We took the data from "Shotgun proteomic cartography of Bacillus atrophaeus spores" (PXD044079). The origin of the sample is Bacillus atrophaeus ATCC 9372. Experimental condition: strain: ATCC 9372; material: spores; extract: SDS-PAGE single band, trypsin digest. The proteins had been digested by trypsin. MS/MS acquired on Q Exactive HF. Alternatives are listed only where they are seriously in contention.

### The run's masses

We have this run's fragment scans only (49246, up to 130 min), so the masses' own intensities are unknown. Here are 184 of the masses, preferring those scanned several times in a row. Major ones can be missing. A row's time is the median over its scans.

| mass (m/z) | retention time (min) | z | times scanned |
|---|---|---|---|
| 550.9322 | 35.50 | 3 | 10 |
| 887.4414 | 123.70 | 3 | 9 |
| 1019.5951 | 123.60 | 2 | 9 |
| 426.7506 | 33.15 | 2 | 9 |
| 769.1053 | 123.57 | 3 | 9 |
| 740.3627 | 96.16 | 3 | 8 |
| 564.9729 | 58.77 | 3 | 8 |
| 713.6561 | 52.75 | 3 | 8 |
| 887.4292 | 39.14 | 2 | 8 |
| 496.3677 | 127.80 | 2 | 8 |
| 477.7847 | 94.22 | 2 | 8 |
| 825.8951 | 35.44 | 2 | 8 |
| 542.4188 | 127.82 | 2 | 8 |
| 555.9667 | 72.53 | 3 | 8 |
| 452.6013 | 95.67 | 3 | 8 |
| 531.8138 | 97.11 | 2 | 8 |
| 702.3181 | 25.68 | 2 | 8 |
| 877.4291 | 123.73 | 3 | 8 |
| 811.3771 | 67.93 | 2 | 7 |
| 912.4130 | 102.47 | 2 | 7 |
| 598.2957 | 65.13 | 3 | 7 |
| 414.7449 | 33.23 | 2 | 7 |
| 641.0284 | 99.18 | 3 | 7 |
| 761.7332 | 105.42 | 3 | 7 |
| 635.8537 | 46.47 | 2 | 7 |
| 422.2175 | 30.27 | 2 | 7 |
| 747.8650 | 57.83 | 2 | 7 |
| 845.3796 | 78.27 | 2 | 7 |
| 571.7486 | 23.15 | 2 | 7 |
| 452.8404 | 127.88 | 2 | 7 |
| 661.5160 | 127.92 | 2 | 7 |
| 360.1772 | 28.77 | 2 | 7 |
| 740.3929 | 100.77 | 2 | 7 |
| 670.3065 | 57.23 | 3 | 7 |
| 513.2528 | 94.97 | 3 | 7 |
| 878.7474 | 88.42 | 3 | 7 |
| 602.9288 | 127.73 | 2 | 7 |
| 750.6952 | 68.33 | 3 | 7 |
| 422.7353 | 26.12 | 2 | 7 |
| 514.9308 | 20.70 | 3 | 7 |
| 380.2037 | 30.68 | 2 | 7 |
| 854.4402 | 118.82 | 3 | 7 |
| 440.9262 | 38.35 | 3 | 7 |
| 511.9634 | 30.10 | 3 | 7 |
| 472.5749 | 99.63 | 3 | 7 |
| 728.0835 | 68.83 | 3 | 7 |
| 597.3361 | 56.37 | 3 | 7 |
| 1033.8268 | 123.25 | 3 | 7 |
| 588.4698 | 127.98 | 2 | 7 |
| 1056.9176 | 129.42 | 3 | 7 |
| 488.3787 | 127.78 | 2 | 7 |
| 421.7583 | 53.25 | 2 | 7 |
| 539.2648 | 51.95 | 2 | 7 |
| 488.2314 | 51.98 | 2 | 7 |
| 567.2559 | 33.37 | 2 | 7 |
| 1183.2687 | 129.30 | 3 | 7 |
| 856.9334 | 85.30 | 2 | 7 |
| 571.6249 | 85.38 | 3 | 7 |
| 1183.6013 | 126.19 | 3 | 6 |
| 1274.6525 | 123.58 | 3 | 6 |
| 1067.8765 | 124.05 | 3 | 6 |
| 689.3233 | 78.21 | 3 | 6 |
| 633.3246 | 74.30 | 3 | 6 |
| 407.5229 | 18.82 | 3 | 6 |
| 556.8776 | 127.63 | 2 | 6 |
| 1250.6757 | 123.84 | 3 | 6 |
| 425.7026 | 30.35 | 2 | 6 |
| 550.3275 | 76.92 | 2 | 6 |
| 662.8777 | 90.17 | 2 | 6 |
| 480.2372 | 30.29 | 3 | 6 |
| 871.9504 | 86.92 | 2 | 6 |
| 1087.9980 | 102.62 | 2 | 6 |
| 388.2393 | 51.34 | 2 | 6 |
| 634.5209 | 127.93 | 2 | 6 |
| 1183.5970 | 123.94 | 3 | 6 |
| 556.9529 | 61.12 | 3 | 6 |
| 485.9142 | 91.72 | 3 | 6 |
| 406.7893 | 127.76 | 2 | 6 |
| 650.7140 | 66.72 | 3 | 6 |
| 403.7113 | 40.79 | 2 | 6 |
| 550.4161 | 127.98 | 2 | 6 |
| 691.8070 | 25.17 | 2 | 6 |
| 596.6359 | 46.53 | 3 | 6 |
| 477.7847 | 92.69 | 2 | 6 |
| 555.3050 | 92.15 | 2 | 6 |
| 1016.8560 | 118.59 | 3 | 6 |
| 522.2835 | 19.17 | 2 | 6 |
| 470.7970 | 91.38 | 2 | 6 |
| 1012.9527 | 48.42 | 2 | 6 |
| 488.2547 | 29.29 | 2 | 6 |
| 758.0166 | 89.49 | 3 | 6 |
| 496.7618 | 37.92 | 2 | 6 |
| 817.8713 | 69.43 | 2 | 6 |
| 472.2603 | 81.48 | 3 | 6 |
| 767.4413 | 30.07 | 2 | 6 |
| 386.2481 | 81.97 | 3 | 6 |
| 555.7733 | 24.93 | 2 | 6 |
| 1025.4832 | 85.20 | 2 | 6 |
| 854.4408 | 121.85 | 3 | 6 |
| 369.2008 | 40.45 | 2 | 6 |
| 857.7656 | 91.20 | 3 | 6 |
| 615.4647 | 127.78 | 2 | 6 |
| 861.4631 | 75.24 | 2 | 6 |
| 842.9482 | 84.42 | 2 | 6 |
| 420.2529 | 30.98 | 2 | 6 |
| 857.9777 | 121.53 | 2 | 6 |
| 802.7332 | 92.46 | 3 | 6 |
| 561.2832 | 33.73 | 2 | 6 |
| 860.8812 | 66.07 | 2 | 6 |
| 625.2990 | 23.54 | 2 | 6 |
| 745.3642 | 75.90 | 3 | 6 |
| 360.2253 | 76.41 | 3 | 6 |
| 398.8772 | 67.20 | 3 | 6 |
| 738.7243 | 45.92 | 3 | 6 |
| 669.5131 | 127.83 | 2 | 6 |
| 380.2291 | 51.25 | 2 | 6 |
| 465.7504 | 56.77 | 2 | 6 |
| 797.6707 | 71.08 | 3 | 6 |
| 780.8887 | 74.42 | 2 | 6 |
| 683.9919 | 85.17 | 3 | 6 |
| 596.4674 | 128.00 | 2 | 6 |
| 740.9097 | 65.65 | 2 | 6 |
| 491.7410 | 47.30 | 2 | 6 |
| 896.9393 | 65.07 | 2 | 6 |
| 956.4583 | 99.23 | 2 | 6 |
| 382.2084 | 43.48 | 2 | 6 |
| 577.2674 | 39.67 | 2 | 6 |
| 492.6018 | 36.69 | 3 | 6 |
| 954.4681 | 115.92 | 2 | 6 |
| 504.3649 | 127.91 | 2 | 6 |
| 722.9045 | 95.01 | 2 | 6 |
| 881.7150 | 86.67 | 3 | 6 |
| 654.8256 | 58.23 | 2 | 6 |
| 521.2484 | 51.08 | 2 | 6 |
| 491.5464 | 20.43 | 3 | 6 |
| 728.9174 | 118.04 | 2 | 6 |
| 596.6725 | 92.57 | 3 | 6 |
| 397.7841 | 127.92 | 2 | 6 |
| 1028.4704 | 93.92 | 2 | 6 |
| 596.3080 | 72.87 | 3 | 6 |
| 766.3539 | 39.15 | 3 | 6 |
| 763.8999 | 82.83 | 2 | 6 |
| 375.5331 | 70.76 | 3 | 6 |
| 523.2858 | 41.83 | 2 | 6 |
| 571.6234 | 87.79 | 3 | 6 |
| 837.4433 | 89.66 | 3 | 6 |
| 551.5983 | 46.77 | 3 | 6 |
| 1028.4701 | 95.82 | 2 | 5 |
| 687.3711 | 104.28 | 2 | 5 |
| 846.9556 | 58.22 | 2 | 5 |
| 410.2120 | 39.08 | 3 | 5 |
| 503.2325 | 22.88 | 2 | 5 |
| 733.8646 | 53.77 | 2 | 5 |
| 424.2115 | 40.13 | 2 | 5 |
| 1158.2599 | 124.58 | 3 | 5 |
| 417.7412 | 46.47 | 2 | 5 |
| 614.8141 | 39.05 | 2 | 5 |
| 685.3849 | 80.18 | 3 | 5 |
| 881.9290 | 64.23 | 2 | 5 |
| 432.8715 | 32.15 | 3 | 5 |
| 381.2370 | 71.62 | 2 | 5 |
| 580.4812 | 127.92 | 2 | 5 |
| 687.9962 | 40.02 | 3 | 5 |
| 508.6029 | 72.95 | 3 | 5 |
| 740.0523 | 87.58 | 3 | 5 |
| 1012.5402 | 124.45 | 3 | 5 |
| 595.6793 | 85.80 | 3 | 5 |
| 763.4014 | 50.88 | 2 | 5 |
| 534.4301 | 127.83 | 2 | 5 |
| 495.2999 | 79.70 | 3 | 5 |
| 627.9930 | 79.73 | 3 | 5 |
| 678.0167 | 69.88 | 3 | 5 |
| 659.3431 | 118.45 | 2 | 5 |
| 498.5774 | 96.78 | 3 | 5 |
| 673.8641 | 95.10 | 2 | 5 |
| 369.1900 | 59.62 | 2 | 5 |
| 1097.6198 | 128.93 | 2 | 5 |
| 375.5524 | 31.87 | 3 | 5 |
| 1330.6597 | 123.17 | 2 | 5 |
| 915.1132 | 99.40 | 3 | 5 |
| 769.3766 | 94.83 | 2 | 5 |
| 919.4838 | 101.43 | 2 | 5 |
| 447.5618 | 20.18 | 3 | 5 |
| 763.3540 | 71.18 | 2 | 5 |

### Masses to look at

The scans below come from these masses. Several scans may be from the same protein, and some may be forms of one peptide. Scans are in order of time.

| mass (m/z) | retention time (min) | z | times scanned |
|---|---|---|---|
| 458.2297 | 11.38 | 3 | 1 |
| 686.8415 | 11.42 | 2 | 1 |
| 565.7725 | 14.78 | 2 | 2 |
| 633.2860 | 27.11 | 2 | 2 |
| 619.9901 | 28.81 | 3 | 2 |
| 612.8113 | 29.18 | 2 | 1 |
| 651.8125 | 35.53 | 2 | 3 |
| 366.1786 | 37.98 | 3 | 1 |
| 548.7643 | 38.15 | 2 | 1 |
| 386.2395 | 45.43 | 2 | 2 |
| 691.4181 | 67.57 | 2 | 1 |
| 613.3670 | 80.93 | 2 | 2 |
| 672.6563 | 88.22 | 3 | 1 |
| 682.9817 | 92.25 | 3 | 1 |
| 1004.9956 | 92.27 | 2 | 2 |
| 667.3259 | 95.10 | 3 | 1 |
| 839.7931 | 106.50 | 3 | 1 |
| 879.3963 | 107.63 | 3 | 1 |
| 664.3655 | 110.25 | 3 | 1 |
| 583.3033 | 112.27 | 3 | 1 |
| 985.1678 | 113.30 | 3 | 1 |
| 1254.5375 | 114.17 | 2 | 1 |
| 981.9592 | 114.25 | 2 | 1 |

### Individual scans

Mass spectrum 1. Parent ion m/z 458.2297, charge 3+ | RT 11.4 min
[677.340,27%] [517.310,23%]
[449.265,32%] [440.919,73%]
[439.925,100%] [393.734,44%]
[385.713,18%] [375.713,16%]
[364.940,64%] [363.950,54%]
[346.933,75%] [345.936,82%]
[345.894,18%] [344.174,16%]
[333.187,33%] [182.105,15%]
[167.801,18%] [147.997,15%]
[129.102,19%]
Peptide: NKAHASSC(+57.02)ALGTR, probability 0.90
Protein: Lactococcin 972 family bacteriocin (BATR1942_20265, A0ABN3ZK52)
Assigned peaks: 333.187 -> y3 | 517.310 -> y5 | 677.340 -> y6

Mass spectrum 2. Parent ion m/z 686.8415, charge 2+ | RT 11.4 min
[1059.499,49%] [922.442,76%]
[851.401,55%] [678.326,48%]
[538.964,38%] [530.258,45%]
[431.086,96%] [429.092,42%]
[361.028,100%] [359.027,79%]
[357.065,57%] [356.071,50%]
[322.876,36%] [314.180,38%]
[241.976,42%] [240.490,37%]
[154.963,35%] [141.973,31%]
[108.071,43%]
Peptide: NKAHASSC(+57.02)ALGTR, probability 0.90
Protein: Lactococcin 972 family bacteriocin (BATR1942_20265, A0ABN3ZK52)
Assigned peaks: 314.180 -> b3 | 530.258 -> y10++ | 678.326 -> precursor-NH3++ | 851.401 -> y8 | 922.442 -> y9 | 1059.499 -> y10

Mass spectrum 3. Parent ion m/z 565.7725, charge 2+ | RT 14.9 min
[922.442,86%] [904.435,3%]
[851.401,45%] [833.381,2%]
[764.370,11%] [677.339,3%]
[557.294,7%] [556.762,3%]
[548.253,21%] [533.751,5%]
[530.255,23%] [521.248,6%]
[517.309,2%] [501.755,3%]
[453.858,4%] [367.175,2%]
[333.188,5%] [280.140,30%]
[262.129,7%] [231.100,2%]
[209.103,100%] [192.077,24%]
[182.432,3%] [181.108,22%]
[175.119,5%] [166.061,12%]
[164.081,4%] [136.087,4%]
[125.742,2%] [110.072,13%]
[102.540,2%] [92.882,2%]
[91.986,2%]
Against scan 1, this peptide measures about 242.14 Da lighter. Recurring here: that scan's y3, y5 and y6.
Peptide: AHASSC(+57.02)ALGTR, probability 0.99
Protein: Lactococcin 972 family bacteriocin (BATR1942_20265, A0ABN3ZK52)
Assigned peaks: 110.072 -> imm. H | 175.119 -> y1 | 181.108 -> a2 | 209.103 -> b2 | 262.129 -> b3-H2O | 280.140 -> b3 | 333.188 -> y3 | 367.175 -> b4 | 517.309 -> y5 | 521.248 -> y10-H2O++ | 530.255 -> y10++ | 556.762 -> precursor-H2O++ | 677.339 -> y6 | 764.370 -> y7 | 851.401 -> y8 | 904.435 -> y9-H2O | 922.442 -> y9

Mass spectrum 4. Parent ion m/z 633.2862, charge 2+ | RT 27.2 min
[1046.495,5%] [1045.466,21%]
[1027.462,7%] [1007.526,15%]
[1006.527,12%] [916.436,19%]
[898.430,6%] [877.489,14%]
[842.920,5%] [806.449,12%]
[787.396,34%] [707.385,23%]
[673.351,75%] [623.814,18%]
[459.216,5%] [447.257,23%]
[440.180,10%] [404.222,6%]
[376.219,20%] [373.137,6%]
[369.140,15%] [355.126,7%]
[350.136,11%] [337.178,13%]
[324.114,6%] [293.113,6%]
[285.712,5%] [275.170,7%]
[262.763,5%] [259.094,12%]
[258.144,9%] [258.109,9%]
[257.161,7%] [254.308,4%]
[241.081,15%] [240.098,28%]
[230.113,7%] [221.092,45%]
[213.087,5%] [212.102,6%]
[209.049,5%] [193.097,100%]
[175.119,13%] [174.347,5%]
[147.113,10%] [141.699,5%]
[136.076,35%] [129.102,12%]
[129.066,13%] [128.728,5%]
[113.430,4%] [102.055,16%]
Peptide: GYEENPEATQK, probability 0.99
Protein: Acyl-CoA ligase (BATR1942_20805, A0ABM5M4F2)
Assigned peaks: 102.055 -> imm. E | 129.102 -> y1-H2O | 136.076 -> imm. Y | 147.113 -> y1 | 193.097 -> a2 | 212.102 -> int. NP | 221.092 -> b2 | 230.113 -> int. TQ | 241.081 -> int. EE-H2O | 257.161 -> y2-H2O | 258.144 -> y2-NH3 | 259.094 -> int. EE | 275.170 -> y2 | 293.113 -> int. YE | 337.178 -> y6++ | 350.136 -> b3 | 355.126 -> int. EEN-H2O | 373.137 -> int. EEN | 376.219 -> y3 | 447.257 -> y4 | 673.351 -> y6 | 787.396 -> y7 | 898.430 -> y8-H2O | 916.436 -> y8 | 1027.462 -> y9-H2O | 1045.466 -> y9
Looks chimeric with: EQEAVFQKER, 2+, precursor 632.32. Ions: 175.119 -> y1 | 258.109 -> b2 | 707.385 -> y5 | 806.449 -> y6 | 877.489 -> y7 | 1006.527 -> y8

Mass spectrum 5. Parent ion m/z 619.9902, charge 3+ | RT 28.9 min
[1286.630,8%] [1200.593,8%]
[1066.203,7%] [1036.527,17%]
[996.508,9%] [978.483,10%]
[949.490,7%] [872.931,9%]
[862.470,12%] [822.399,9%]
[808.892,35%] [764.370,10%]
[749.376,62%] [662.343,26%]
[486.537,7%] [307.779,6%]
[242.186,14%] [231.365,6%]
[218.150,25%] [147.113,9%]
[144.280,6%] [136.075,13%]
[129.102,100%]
Peptide: IKAGTTSYSSLSGGSKDAK, probability 0.99
Protein: Lactococcin 972 family bacteriocin (BATR1942_20265, A0ABN3ZK52)
Assigned peaks: 129.102 -> y1-H2O | 136.075 -> imm. Y | 147.113 -> y1 | 218.150 -> y2 | 242.186 -> b2 | 662.343 -> y7 | 749.376 -> y8 | 764.370 -> y16-H2O++ | 808.892 -> y17++ | 862.470 -> y9 | 872.931 -> y18++ | 949.490 -> y10 | 978.483 -> b10-H2O | 996.508 -> b10 | 1036.527 -> y11 | 1286.630 -> y13

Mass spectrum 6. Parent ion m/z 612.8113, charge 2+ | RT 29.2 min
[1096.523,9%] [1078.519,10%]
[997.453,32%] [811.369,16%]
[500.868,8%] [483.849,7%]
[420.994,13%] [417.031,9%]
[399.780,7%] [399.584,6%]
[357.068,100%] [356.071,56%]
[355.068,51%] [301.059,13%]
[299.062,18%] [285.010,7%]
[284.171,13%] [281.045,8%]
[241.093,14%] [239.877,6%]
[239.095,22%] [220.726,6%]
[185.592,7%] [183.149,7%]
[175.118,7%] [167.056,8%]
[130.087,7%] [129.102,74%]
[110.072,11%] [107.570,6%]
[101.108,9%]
Peptide: KVWSNYYHK, probability 0.99
Protein: Lactococcin 972 family bacteriocin (BATR1942_20265, A0ABN3ZK52)
Assigned peaks: 101.108 -> a1 | 110.072 -> imm. H | 129.102 -> y1-H2O | 130.087 -> y1-NH3 | 284.171 -> y2 | 811.369 -> y6 | 997.453 -> y7 | 1078.519 -> b8 | 1096.523 -> y8

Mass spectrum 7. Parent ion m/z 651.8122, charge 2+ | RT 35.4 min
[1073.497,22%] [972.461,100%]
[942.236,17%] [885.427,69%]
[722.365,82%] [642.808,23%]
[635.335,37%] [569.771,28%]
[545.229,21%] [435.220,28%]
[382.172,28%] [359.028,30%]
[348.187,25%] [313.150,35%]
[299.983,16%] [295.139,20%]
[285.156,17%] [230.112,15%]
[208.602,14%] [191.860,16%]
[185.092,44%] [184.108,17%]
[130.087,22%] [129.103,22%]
Peptide: AGTTSYSSLSGGSK, probability 0.99
Protein: Lactococcin 972 family bacteriocin (BATR1942_20265, A0ABN3ZK52)
Assigned peaks: 129.103 -> y1-H2O | 130.087 -> y1-NH3 | 230.112 -> b3 | 313.150 -> b4-H2O | 348.187 -> y4 | 435.220 -> y5 | 635.335 -> y7 | 642.808 -> precursor-H2O++ | 722.365 -> y8 | 885.427 -> y9 | 972.461 -> y10 | 1073.497 -> y11

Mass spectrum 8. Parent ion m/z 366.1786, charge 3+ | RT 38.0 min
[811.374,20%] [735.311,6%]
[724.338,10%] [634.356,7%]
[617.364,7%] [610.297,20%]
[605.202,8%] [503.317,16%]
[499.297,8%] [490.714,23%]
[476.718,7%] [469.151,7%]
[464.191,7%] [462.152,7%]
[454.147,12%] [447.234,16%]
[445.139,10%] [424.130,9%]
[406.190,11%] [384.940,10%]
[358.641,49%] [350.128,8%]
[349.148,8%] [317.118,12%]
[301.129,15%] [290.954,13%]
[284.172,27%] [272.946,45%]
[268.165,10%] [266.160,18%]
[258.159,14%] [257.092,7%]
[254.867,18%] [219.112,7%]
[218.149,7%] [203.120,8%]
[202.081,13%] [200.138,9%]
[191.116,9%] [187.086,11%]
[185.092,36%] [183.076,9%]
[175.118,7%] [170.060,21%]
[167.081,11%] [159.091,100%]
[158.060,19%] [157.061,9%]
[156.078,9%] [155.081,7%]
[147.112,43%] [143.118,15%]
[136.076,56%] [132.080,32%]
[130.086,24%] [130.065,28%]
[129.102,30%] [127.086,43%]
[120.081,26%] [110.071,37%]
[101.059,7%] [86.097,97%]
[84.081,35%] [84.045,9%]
Peptide: VWSNYYHK, probability 0.98
Protein: Lactococcin 972 family bacteriocin (BATR1942_20265, A0ABN3ZK52)
Assigned peaks: 84.081 -> imm. K-NH3 | 110.071 -> imm. H | 129.102 -> y1-H2O | 130.086 -> y1-NH3 | 136.076 -> imm. Y | 147.112 -> y1 | 159.091 -> imm. W | 258.159 -> a2 | 266.160 -> y2-H2O | 284.172 -> y2 | 406.190 -> y6++ | 447.234 -> y3 | 464.191 -> int. YYH | 490.714 -> y7-NH3++ | 610.297 -> y4 | 724.338 -> y5 | 811.374 -> y6

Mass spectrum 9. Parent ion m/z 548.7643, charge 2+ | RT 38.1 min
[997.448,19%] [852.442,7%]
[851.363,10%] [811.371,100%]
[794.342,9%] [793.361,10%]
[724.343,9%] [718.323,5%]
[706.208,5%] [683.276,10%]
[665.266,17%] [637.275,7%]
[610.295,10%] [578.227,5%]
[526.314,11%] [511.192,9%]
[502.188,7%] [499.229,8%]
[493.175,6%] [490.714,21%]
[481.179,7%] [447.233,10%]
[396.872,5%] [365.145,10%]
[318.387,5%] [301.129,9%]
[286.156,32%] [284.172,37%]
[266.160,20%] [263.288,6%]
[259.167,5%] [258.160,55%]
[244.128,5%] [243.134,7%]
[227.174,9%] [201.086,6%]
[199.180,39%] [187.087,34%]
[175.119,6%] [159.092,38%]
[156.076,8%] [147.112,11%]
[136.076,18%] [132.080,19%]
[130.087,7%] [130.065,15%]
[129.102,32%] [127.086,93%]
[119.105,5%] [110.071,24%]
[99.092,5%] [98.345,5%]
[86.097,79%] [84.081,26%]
Same neutral mass as scan 8, in a different charge state and at about the same time. The peaks in common include scan 8's y1, y2, y3, y4, y5 and y6.
Peptide: VWSNYYHK, probability 0.99
Protein: Lactococcin 972 family bacteriocin (BATR1942_20265, A0ABN3ZK52)
Assigned peaks: 84.081 -> imm. K-NH3 | 110.071 -> imm. H | 129.102 -> y1-H2O | 130.087 -> y1-NH3 | 136.076 -> imm. Y | 147.112 -> y1 | 159.092 -> imm. W | 258.160 -> a2 | 266.160 -> y2-H2O | 284.172 -> y2 | 286.156 -> b2 | 301.129 -> int. YH | 365.145 -> int. SNY | 447.233 -> y3 | 490.714 -> y7-NH3++ | 499.229 -> y7++ | 610.295 -> y4 | 724.343 -> y5 | 793.361 -> y6-H2O | 794.342 -> y6-NH3 | 811.371 -> y6 | 997.448 -> y7

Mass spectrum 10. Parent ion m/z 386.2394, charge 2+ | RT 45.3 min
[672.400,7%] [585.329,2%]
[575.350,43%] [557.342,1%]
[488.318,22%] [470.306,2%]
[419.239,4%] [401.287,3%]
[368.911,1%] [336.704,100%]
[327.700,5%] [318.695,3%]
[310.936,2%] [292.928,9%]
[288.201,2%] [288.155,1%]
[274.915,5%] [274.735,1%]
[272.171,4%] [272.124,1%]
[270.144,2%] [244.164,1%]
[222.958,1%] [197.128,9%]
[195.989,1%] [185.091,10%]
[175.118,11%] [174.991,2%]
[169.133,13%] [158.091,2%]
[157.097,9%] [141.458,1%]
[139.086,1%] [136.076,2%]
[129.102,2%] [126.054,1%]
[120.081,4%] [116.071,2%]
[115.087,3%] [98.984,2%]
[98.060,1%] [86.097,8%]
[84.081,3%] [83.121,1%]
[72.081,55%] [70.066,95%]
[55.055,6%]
Peptide: VPSSLIR, probability 0.99
Protein: Acyl-CoA ligase (BATR1942_20805, A0ABM5M4F2)
Assigned peaks: 70.066 -> imm. P | 72.081 -> imm. V | 86.097 -> imm. L/I | 157.097 -> int. PS-CO | 158.091 -> y1-NH3 | 169.133 -> a2 | 175.118 -> y1 | 185.091 -> int. PS | 197.128 -> b2 | 270.144 -> int. SSL-H2O | 272.124 -> int. PSS | 288.155 -> int. SSL | 288.201 -> y2 | 327.700 -> y6-H2O++ | 336.704 -> y6++ | 401.287 -> y3 | 470.306 -> y4-H2O | 488.318 -> y4 | 557.342 -> y5-H2O | 575.350 -> y5 | 672.400 -> y6

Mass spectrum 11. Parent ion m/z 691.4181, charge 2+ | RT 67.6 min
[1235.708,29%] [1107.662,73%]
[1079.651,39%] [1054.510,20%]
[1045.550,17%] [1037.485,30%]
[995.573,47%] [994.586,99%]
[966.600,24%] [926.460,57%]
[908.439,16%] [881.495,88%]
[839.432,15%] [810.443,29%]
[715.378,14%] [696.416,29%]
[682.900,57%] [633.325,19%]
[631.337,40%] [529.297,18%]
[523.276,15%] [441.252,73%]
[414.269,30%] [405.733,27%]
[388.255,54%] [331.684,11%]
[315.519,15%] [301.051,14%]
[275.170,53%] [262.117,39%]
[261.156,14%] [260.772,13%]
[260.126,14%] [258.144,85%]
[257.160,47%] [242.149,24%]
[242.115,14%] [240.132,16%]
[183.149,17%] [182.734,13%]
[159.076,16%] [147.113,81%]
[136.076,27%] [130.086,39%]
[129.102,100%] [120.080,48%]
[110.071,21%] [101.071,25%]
Peptide: RINQLANALLQK, probability 0.99
Protein: Acyl-CoA ligase (BATR1942_20805, A0ABM5M4F2)
Assigned peaks: 101.071 -> imm. Q | 129.102 -> y1-H2O | 130.086 -> y1-NH3 | 147.113 -> y1 | 242.149 -> int. QL | 257.160 -> y2-H2O | 258.144 -> y2-NH3 | 275.170 -> y2 | 388.255 -> y3 | 405.733 -> b7++ | 441.252 -> b8++ | 682.900 -> precursor-NH3++ | 696.416 -> b6 | 881.495 -> b8 | 994.586 -> b9 | 1107.662 -> b10 | 1235.708 -> b11

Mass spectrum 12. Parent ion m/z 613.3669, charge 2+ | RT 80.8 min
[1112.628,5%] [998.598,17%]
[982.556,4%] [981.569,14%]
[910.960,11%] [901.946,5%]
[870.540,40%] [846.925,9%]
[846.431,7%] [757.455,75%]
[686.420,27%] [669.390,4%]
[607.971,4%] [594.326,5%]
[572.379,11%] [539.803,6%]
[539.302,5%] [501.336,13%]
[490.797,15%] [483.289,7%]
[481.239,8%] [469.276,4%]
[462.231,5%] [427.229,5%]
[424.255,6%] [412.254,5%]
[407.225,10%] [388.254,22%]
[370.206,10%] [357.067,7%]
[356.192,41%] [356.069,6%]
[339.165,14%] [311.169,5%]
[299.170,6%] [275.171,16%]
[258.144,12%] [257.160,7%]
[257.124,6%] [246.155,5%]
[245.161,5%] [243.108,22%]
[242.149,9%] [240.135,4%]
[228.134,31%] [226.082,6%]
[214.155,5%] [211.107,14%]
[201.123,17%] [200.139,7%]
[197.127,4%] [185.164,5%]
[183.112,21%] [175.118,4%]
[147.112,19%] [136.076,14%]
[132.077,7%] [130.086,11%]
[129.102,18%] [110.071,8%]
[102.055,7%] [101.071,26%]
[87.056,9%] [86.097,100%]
Compared with scan 11, the neutral mass is about 156.10 Da lighter. Recurring here: that scan's y1, y2 and y3.
Peptide: INQLANALLQK, probability 0.99
Protein: Acyl-CoA ligase (BATR1942_20805, A0ABM5M4F2)
Assigned peaks: 86.097 -> imm. L/I | 87.056 -> imm. N | 101.071 -> imm. Q | 129.102 -> y1-H2O | 130.086 -> y1-NH3 | 147.112 -> y1 | 200.139 -> a2 | 211.107 -> b2-NH3 | 214.155 -> int. QL-CO | 228.134 -> b2 | 242.149 -> int. QL | 243.108 -> int. NQ | 257.124 -> int. ANA | 257.160 -> y2-H2O | 258.144 -> y2-NH3 | 275.171 -> y2 | 299.170 -> int. LAN | 339.165 -> b3-NH3 | 356.192 -> b3 | 370.206 -> int. LANA | 388.254 -> y3 | 412.254 -> int. NALL | 427.229 -> int. NQLA | 469.276 -> b4 | 501.336 -> y4 | 572.379 -> y5 | 669.390 -> y6-NH3 | 686.420 -> y6 | 757.455 -> y7 | 870.540 -> y8 | 981.569 -> y9-NH3 | 998.598 -> y9

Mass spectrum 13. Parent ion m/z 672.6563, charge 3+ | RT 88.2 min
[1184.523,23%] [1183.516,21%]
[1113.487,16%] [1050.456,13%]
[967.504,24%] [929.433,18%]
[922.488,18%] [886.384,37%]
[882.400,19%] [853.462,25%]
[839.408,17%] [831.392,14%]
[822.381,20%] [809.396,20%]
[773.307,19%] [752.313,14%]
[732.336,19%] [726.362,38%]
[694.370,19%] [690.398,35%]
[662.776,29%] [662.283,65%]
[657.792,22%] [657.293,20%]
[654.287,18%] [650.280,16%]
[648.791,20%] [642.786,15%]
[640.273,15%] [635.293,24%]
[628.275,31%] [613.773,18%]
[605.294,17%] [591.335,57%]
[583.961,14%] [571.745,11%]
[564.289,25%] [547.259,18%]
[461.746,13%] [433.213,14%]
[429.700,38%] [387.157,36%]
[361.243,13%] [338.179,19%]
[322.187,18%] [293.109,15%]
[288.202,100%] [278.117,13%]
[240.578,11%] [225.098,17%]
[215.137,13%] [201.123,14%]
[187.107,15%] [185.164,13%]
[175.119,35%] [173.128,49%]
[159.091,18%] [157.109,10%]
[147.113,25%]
Peptide: C(+57.02)M(+15.99)LTHGGIYNYVTETIK, probability 0.99
Protein: Acyl-CoA ligase (BATR1942_20805, A0ABM5M4F2)
Assigned peaks: 147.113 -> y1 | 361.243 -> y3 | 387.157 -> b7++ | 591.335 -> y5 | 690.398 -> y6 | 773.307 -> b7 | 853.462 -> y7 | 886.384 -> b8 | 967.504 -> y8

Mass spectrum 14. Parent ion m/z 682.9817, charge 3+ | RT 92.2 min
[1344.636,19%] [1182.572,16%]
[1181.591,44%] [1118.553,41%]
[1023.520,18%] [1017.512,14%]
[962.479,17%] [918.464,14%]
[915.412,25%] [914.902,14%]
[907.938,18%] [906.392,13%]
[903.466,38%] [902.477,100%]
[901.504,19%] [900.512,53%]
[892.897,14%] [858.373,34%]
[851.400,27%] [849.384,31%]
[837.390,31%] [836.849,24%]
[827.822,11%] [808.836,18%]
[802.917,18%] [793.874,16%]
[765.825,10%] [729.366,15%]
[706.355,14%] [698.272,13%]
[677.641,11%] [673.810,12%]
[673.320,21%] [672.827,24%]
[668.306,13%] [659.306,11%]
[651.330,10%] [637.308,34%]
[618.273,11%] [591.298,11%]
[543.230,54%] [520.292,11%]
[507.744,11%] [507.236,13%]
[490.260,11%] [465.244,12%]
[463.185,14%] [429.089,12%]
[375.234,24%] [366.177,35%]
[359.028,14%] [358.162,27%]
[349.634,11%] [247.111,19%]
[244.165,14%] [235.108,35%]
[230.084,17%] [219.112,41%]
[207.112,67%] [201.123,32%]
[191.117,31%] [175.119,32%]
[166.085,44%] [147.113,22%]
Peptide: AFIVTNGTQDLTEEDVTR with a calcium ion in place of two protons (+37.947 Da); the site is not settled, probability 0.40
Protein: Acyl-CoA ligase (BATR1942_20805, A0ABM5M4F2), if the peptide is right
Assigned peaks: 175.119 -> y1 | 191.117 -> a2 | 219.112 -> b2 | 375.234 -> y3 | 490.260 -> y4 | 808.836 -> y14++ | 849.384 -> y7 | 858.373 -> y15++ | 906.392 -> y16-NH3++ | 914.902 -> y16++ | 915.412 -> y16++ M+1 | 962.479 -> y8

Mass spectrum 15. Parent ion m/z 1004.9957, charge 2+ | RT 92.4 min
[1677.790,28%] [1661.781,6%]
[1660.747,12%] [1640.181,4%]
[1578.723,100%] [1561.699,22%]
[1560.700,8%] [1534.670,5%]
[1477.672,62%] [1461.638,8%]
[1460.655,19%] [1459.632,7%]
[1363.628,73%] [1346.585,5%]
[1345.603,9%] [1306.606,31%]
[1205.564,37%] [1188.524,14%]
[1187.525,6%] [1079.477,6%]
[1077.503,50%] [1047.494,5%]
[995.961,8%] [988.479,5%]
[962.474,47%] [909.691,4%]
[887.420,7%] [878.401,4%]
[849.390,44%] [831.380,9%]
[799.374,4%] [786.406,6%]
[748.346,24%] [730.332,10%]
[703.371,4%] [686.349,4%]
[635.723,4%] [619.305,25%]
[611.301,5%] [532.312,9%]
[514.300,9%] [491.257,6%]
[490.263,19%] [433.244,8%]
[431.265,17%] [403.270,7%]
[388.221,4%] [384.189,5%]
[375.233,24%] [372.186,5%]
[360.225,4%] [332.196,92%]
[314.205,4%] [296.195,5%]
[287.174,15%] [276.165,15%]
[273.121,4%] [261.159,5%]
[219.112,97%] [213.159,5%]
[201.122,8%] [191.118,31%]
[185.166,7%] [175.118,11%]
Peptide: AFIVTNGTQDLTEEDVTR, probability 0.99
Protein: Acyl-CoA ligase (BATR1942_20805, A0ABM5M4F2)
Assigned peaks: 175.118 -> y1 | 185.166 -> int. IV-CO | 191.118 -> a2 | 201.122 -> int. VT | 213.159 -> int. IV | 219.112 -> b2 | 261.159 -> int. FI | 273.121 -> int. TNG | 276.165 -> y2 | 296.195 -> int. IVT-H2O | 314.205 -> int. IVT | 332.196 -> b3 | 360.225 -> int. FIV | 372.186 -> int. VTNG | 375.233 -> y3 | 403.270 -> a4 | 431.265 -> b4 | 490.263 -> y4 | 514.300 -> b5-H2O | 532.312 -> b5 | 619.305 -> y5 | 686.349 -> b7-NH3 | 703.371 -> b7 | 730.332 -> y6-H2O | 748.346 -> y6 | 786.406 -> b8-H2O | 831.380 -> y7-H2O | 849.390 -> y7 | 887.420 -> y16-NH3++ | 962.474 -> y8 | 1077.503 -> y9 | 1188.524 -> y10-NH3 | 1205.564 -> y10 | 1306.606 -> y11 | 1363.628 -> y12 | 1460.655 -> y13-NH3 | 1477.672 -> y13 | 1560.700 -> y14-H2O | 1561.699 -> y14-NH3 | 1578.723 -> y14 | 1660.747 -> y15-NH3 | 1677.790 -> y15

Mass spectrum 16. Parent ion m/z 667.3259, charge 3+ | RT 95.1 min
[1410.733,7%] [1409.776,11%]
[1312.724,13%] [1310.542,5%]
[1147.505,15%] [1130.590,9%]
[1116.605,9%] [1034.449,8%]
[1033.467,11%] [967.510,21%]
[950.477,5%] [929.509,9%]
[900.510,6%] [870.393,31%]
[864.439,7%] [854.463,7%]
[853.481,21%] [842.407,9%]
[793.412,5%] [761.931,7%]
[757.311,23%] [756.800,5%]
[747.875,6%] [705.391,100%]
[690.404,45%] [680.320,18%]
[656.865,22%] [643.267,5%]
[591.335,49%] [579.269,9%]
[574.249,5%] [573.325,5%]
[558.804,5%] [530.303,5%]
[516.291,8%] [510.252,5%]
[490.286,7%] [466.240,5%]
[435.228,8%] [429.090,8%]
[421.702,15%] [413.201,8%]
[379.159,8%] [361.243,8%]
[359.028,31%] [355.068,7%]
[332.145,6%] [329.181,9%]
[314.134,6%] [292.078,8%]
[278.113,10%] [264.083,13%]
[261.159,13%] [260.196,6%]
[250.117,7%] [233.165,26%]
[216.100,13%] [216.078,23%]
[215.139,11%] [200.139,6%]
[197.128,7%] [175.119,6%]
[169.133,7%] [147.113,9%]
Against scan 13, the neutral mass is about 15.99 Da lighter. The peaks in common include that scan's y1, y3, y5, y6 and y8. Moved by the same mass, divided by the ion's charge: scan 13's b7 to 757.311, b7++ to 379.159, b8 to 870.393.
Peptide: C(+57.02)MLTHGGIYNYVTETIK, probability 0.99
Protein: Acyl-CoA ligase (BATR1942_20805, A0ABM5M4F2)
Assigned peaks: 147.113 -> y1 | 260.196 -> y2 | 264.083 -> a2 | 292.078 -> b2 | 314.134 -> int. TET-H2O | 332.145 -> int. TET | 361.243 -> y3 | 379.159 -> b7++ | 490.286 -> y4 | 573.325 -> y5-H2O | 574.249 -> b10++ | 591.335 -> y5 | 643.267 -> b5 | 690.404 -> y6 | 747.875 -> y13++ | 757.311 -> b7 | 870.393 -> b8 | 950.477 -> y8-NH3 | 967.510 -> y8 | 1033.467 -> b9 | 1147.505 -> b10
Looks chimeric with: FLTNLPPVTDEKIQNLR, 3+, precursor 666.71. Ions: 175.119 -> y1 | 261.159 -> b2 | 530.303 -> y4 | 1116.605 -> y9 | 1312.724 -> y11 | 1409.776 -> y12

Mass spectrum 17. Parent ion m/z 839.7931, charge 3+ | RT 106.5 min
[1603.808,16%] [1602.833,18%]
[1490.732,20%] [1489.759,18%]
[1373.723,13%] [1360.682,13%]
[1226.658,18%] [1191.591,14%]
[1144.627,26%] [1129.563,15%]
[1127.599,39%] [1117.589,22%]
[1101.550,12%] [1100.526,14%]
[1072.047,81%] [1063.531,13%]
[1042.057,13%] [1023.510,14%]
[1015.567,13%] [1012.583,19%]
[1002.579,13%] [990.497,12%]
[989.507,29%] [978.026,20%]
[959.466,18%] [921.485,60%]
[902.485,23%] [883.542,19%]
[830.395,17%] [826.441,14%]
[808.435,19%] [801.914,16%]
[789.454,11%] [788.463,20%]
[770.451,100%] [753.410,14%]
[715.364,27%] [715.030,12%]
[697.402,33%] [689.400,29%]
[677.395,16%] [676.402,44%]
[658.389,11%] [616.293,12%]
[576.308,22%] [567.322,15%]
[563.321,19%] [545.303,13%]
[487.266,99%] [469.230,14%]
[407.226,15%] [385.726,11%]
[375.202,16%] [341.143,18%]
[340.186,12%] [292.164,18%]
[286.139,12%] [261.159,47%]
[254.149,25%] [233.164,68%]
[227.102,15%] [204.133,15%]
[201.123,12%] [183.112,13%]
Peptide: LSAYKIPEIEFVDELPKNNLGK, probability 0.99
Protein: Acyl-CoA ligase (BATR1942_20805, A0ABM5M4F2)
Assigned peaks: 183.112 -> b2-H2O | 201.123 -> b2 | 204.133 -> y2 | 254.149 -> b3-H2O | 340.186 -> int. IPE | 385.726 -> y7++ | 469.230 -> int. PEIE | 545.303 -> y5 | 563.321 -> b5 | 567.322 -> int. PKNNL | 616.293 -> int. PEIEF | 658.389 -> b6-H2O | 676.402 -> b6 | 715.364 -> int. PEIEFV | 753.410 -> b13++ | 770.451 -> y7 | 808.435 -> y14++ | 883.542 -> y8 | 902.485 -> b8 | 921.485 -> y16++ | 978.026 -> y17++ | 1012.583 -> y9 | 1015.567 -> b9 | 1042.057 -> y18++ | 1127.599 -> y10 | 1144.627 -> b10 | 1226.658 -> y11 | 1373.723 -> y12
Looks chimeric with: GVEFQQYEPIPGWK, 2+, precursor 839.42. Ions: 286.139 -> b3 | 487.266 -> y4 | 697.402 -> y6 | 826.441 -> y7 | 989.507 -> y8

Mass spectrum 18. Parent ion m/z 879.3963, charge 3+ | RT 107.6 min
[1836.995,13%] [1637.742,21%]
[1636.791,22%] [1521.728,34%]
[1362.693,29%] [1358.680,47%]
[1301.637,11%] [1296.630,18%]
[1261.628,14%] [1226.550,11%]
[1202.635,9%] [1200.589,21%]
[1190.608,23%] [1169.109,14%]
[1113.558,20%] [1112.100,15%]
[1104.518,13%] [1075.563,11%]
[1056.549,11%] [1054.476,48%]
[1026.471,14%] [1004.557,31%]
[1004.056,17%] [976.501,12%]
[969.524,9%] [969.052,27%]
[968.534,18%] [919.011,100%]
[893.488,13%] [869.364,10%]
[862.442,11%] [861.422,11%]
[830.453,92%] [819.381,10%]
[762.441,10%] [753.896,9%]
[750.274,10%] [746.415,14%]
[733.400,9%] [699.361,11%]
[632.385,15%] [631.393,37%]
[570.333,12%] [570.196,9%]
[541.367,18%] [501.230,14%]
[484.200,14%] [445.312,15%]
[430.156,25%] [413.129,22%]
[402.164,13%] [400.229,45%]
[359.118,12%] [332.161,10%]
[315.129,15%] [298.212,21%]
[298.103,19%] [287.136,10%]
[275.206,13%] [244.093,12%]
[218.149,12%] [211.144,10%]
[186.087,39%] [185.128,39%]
Peptide: ANEDVGGGNWDYGTSGYFDWGIKK, probability 0.99
Protein: Lactococcin 972 family bacteriocin (BATR1942_20265, A0ABN3ZK52)
Assigned peaks: 186.087 -> b2 | 275.206 -> y2 | 287.136 -> a3 | 298.103 -> b3-NH3 | 315.129 -> b3 | 359.118 -> int. NED | 402.164 -> a4 | 413.129 -> b4-NH3 | 430.156 -> b4 | 445.312 -> y4 | 631.393 -> y5 | 746.415 -> y6 | 893.488 -> y7 | 1054.476 -> y19++ | 1056.549 -> y8 | 1113.558 -> y9 | 1200.589 -> y10 | 1301.637 -> y11 | 1358.680 -> y12 | 1521.728 -> y13

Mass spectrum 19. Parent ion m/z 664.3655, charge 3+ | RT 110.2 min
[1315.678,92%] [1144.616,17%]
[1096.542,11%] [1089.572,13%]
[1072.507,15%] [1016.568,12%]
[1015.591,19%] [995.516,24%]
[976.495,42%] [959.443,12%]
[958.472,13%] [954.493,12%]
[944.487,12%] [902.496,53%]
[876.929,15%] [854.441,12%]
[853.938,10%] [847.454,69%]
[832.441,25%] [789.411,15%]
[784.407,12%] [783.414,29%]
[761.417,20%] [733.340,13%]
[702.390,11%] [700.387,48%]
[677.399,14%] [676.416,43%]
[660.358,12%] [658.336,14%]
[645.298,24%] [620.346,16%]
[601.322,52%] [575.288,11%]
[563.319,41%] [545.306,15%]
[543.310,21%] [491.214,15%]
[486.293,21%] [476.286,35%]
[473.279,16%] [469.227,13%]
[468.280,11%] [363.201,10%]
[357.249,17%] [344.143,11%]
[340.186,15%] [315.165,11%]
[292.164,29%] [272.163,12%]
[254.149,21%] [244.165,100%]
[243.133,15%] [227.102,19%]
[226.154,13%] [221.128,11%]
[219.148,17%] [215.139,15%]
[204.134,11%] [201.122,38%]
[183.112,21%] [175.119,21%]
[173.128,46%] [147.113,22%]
Relative to scan 17, this peptide measures about 526.28 Da lighter. The peaks in common include that scan's b2, b5, b8 and b10. Shifted by that mass: scan 17's y7 to 244.165 (y2 here), y9 to 486.293 (y4 here), y10 to 601.322 (y5 here), y11 to 700.387 (y6 here), y12 to 847.454 (y7 here).
Peptide: LSAYKIPEIEFVDELPK, probability 0.99
Protein: Acyl-CoA ligase (BATR1942_20805, A0ABM5M4F2)
Assigned peaks: 147.113 -> y1 | 173.128 -> a2 | 183.112 -> b2-H2O | 201.122 -> b2 | 215.139 -> int. EI-CO | 226.154 -> y2-H2O | 227.102 -> int. PE | 243.133 -> int. EI | 244.165 -> y2 | 254.149 -> b3-H2O | 272.163 -> b3 | 292.164 -> int. YK | 340.186 -> int. IPE | 344.143 -> int. VDE | 357.249 -> y3 | 363.201 -> int. AYK | 468.280 -> y4-H2O | 469.227 -> int. PEIE | 476.286 -> int. AYKI | 486.293 -> y4 | 491.214 -> int. EFVD | 545.306 -> b5-H2O | 563.319 -> b5 | 601.322 -> y5 | 658.336 -> y11++ | 700.387 -> y6 | 847.454 -> y7 | 902.496 -> b8 | 958.472 -> y8-H2O | 976.495 -> y8 | 1015.591 -> b9 | 1089.572 -> y9 | 1144.616 -> b10 | 1315.678 -> y11

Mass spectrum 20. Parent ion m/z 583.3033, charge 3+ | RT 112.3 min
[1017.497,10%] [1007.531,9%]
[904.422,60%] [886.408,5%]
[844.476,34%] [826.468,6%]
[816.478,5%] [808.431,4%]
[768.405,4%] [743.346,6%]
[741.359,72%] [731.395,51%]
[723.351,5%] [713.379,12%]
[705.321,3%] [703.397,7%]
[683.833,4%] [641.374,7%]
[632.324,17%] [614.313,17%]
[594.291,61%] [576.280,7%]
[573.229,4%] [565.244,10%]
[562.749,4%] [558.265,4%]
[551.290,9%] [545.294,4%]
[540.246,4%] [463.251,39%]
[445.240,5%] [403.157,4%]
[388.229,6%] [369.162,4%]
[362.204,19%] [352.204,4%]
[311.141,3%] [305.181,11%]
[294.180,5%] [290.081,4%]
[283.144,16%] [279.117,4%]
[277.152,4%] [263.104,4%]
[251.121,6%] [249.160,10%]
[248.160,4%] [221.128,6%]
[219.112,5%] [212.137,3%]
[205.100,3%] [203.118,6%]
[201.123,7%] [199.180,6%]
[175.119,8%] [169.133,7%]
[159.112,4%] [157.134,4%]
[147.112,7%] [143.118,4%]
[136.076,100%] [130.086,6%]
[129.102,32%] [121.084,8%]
Peptide: KTDLSSVLYFMTGGTK, probability 0.99
Protein: Acyl-CoA ligase (BATR1942_20805, A0ABM5M4F2)
Assigned peaks: 129.102 -> y1-H2O | 130.086 -> y1-NH3 | 136.076 -> imm. Y | 147.112 -> y1 | 201.123 -> int. LS | 212.137 -> b2-H2O | 248.160 -> y2 | 249.160 -> int. LY-CO | 251.121 -> int. FM-CO | 277.152 -> int. LY | 279.117 -> int. FM | 283.144 -> int. YF-CO | 305.181 -> y3 | 311.141 -> int. YF | 362.204 -> y4 | 445.240 -> y5-H2O | 463.251 -> y5 | 545.294 -> b5 | 576.280 -> y6-H2O | 594.291 -> y6 | 614.313 -> b6-H2O | 632.324 -> b6 | 703.397 -> a7 | 713.379 -> b7-H2O | 723.351 -> y7-H2O | 731.395 -> b7 | 741.359 -> y7 | 816.478 -> a8 | 826.468 -> b8-H2O | 844.476 -> b8 | 886.408 -> y8-H2O | 904.422 -> y8 | 1007.531 -> b9 | 1017.497 -> y9

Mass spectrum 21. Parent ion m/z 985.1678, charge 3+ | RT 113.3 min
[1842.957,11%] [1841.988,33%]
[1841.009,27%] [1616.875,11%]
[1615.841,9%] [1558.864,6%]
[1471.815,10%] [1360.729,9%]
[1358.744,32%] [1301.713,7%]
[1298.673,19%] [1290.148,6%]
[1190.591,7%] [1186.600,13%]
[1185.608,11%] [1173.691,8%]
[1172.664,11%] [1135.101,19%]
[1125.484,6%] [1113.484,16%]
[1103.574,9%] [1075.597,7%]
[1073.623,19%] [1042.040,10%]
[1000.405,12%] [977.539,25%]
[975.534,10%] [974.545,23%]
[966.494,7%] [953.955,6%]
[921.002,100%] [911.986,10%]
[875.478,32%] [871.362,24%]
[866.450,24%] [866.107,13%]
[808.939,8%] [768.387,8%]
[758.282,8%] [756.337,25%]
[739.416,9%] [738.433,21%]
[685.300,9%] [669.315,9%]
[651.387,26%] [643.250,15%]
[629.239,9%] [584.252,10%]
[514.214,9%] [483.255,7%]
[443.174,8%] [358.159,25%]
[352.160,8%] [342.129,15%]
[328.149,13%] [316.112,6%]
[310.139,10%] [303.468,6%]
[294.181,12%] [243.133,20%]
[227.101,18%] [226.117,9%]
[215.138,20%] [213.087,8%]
Peptide: IEDPETGEELPQGSIGEVVVHSPFLFK, probability 0.99
Protein: Acyl-CoA ligase (BATR1942_20805, A0ABM5M4F2)
Assigned peaks: 213.087 -> int. DP | 215.138 -> a2 | 226.117 -> int. PQ | 227.101 -> int. PE | 243.133 -> b2 | 294.181 -> y2 | 310.139 -> int. PET-H2O | 316.112 -> int. GEE | 328.149 -> int. PET | 342.129 -> int. EDP | 358.159 -> b3 | 443.174 -> int. DPET | 483.255 -> int. PQGSI | 514.214 -> int. PETGE | 584.252 -> b5 | 643.250 -> int. PETGEE | 651.387 -> y5 | 685.300 -> b6 | 738.433 -> y6 | 866.107 -> y24+++ | 871.362 -> b8 | 875.478 -> y7 | 911.986 -> y17-H2O++ | 921.002 -> y17++ | 974.545 -> y8 | 977.539 -> y18++ | 1000.405 -> b9 | 1073.623 -> y9 | 1113.484 -> b10 | 1135.101 -> y21++ | 1172.664 -> y10 | 1185.608 -> y22++ | 1290.148 -> y24-NH3++ | 1298.673 -> y24++ | 1301.713 -> y11 | 1358.744 -> y12 | 1471.815 -> y13 | 1558.864 -> y14 | 1841.009 -> y17

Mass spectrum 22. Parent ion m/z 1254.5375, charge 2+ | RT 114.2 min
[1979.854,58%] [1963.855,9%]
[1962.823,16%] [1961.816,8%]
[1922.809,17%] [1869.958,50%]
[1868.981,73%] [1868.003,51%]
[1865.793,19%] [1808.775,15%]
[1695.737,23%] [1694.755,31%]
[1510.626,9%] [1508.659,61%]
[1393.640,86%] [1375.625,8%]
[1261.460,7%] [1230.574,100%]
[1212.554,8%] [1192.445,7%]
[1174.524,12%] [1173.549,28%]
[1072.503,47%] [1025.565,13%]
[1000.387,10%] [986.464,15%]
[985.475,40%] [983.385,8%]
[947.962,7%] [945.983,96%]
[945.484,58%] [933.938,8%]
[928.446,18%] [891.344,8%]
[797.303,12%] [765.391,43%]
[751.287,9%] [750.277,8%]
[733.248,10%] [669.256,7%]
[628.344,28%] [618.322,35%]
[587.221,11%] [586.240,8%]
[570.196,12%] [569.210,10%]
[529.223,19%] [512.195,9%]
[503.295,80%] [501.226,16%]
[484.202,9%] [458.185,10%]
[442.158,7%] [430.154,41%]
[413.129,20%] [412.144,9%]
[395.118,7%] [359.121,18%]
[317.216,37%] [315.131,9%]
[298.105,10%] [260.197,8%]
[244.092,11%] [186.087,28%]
Against scan 18, this peptide measures about 128.11 Da lighter. Shared peaks include that scan's b2, b3 and b4. Moved by the same mass: scan 18's y5 to 503.295 (y4 here), y6 to 618.322 (y5 here), y7 to 765.391 (y6 here), y8 to 928.446 (y7 here), y10 to 1072.503 (y9 here).
Peptide: ANEDVGGGNWDYGTSGYFDWGIK, probability 0.99
Protein: Lactococcin 972 family bacteriocin (BATR1942_20265, A0ABN3ZK52)
Assigned peaks: 186.087 -> b2 | 244.092 -> int. NE | 260.197 -> y2 | 298.105 -> b3-NH3 | 315.131 -> b3 | 317.216 -> y3 | 359.121 -> int. NED | 412.144 -> b4-H2O | 413.129 -> b4-NH3 | 430.154 -> b4 | 458.185 -> int. NEDV | 501.226 -> a5 | 503.295 -> y4 | 512.195 -> b5-NH3 | 529.223 -> b5 | 569.210 -> b6-NH3 | 586.240 -> b6 | 618.322 -> y5 | 765.391 -> y6 | 797.303 -> b9-NH3 | 928.446 -> y7 | 983.385 -> b10-NH3 | 985.475 -> y8 | 1072.503 -> y9 | 1173.549 -> y10 | 1212.554 -> y11-H2O | 1230.574 -> y11 | 1261.460 -> b12-NH3 | 1375.625 -> y12-H2O | 1393.640 -> y12 | 1508.659 -> y13 | 1694.755 -> y14 | 1808.775 -> y15 | 1865.793 -> y16 | 1922.809 -> y17 | 1961.816 -> y18-H2O | 1962.823 -> y18-NH3 | 1979.854 -> y18

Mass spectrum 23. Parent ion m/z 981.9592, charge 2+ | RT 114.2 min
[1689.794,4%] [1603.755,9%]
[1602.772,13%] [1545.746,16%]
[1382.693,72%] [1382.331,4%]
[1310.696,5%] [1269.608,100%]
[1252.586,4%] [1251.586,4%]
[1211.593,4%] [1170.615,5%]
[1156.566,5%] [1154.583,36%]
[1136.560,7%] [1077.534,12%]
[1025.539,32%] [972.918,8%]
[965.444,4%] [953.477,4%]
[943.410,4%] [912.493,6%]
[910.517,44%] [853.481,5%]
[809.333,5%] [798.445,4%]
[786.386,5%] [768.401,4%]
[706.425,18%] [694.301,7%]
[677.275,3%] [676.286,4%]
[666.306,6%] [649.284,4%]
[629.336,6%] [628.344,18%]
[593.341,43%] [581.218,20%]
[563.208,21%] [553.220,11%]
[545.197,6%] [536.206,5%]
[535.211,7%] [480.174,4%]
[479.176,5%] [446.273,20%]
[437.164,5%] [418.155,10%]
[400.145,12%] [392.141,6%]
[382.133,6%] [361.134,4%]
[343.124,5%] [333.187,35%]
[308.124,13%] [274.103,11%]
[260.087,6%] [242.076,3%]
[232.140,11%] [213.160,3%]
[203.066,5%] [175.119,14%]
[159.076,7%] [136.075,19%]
Peptide: TGDSGYIDEDGFIFITGR, probability 0.99
Protein: Acyl-CoA ligase (BATR1942_20805, A0ABM5M4F2)
Assigned peaks: 136.075 -> imm. Y | 159.076 -> b2 | 175.119 -> y1 | 203.066 -> int. DS | 232.140 -> y2 | 242.076 -> int. GDS-H2O | 260.087 -> int. GDS | 274.103 -> b3 | 308.124 -> int. SGY | 333.187 -> y3 | 343.124 -> b4-H2O | 361.134 -> b4 | 400.145 -> b5-H2O | 418.155 -> b5 | 446.273 -> y4 | 553.220 -> a6 | 563.208 -> b6-H2O | 581.218 -> b6 | 593.341 -> y5 | 666.306 -> a7 | 676.286 -> b7-H2O | 694.301 -> b7 | 706.425 -> y6 | 809.333 -> b8 | 853.481 -> y7 | 910.517 -> y8 | 1025.539 -> y9 | 1136.560 -> y10-H2O | 1154.583 -> y10 | 1251.586 -> y11-H2O | 1252.586 -> y11-NH3 | 1269.608 -> y11 | 1382.693 -> y12 | 1545.746 -> y13 | 1602.772 -> y14 | 1689.794 -> y15

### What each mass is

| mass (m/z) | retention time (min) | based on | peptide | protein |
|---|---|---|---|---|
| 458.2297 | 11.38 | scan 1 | NKAHASSC(+57.02)ALGTR | Lactococcin 972 family bacteriocin (A0ABN3ZK52) |
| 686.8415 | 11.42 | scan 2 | NKAHASSC(+57.02)ALGTR | Lactococcin 972 family bacteriocin (A0ABN3ZK52) |
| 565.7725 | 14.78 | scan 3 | AHASSC(+57.02)ALGTR | Lactococcin 972 family bacteriocin (A0ABN3ZK52) |
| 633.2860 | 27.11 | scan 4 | GYEENPEATQK | Acyl-CoA ligase (A0ABM5M4F2) |
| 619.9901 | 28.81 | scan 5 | IKAGTTSYSSLSGGSKDAK | Lactococcin 972 family bacteriocin (A0ABN3ZK52) |
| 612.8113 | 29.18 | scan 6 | KVWSNYYHK | Lactococcin 972 family bacteriocin (A0ABN3ZK52) |
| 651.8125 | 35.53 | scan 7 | AGTTSYSSLSGGSK | Lactococcin 972 family bacteriocin (A0ABN3ZK52) |
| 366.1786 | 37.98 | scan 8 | VWSNYYHK | Lactococcin 972 family bacteriocin (A0ABN3ZK52) |
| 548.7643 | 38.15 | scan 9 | VWSNYYHK | Lactococcin 972 family bacteriocin (A0ABN3ZK52) |
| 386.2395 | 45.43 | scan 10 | VPSSLIR | Acyl-CoA ligase (A0ABM5M4F2) |
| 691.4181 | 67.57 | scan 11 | RINQLANALLQK | Acyl-CoA ligase (A0ABM5M4F2) |
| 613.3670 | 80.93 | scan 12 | INQLANALLQK | Acyl-CoA ligase (A0ABM5M4F2) |
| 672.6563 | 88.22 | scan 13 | C(+57.02)M(+15.99)LTHGGIYNYVTETIK | Acyl-CoA ligase (A0ABM5M4F2) |
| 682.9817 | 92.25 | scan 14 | AFIVTNGTQDLTEEDVTR with a calcium ion in place of two protons (+37.947 Da) (unlocalised) (only a guess) | Acyl-CoA ligase (A0ABM5M4F2), if the peptide is right |
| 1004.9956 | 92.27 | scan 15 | AFIVTNGTQDLTEEDVTR | Acyl-CoA ligase (A0ABM5M4F2) |
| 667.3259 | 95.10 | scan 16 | C(+57.02)MLTHGGIYNYVTETIK | Acyl-CoA ligase (A0ABM5M4F2) |
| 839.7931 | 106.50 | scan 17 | LSAYKIPEIEFVDELPKNNLGK | Acyl-CoA ligase (A0ABM5M4F2) |
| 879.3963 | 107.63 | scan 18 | ANEDVGGGNWDYGTSGYFDWGIKK | Lactococcin 972 family bacteriocin (A0ABN3ZK52) |
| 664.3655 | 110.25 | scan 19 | LSAYKIPEIEFVDELPK | Acyl-CoA ligase (A0ABM5M4F2) |
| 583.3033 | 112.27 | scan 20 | KTDLSSVLYFMTGGTK | Acyl-CoA ligase (A0ABM5M4F2) |
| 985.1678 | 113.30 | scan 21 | IEDPETGEELPQGSIGEVVVHSPFLFK | Acyl-CoA ligase (A0ABM5M4F2) |
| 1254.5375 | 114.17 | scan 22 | ANEDVGGGNWDYGTSGYFDWGIK | Lactococcin 972 family bacteriocin (A0ABN3ZK52) |
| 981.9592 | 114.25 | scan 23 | TGDSGYIDEDGFIFITGR | Acyl-CoA ligase (A0ABM5M4F2) |

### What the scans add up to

- Scans 1, 2, 3, 5, 6, 7, 8, 9, 18 and 22: 8 peptides of Lactococcin 972 family bacteriocin (BATR1942_20265, A0ABN3ZK52). These scans cover residues 50-95 and 102-120 of its 128 residues.
- Scans 4, 10, 11, 12, 13, 15, 16, 17, 19, 20, 21 and 23: 11 peptides of Acyl-CoA ligase (BATR1942_20805, A0ABM5M4F2). These scans cover residues 36-47, 176-192, 268-290, 337-374, 383-400, 446-463 and 469-490 of its 503 residues. Scan 14 may belong here too.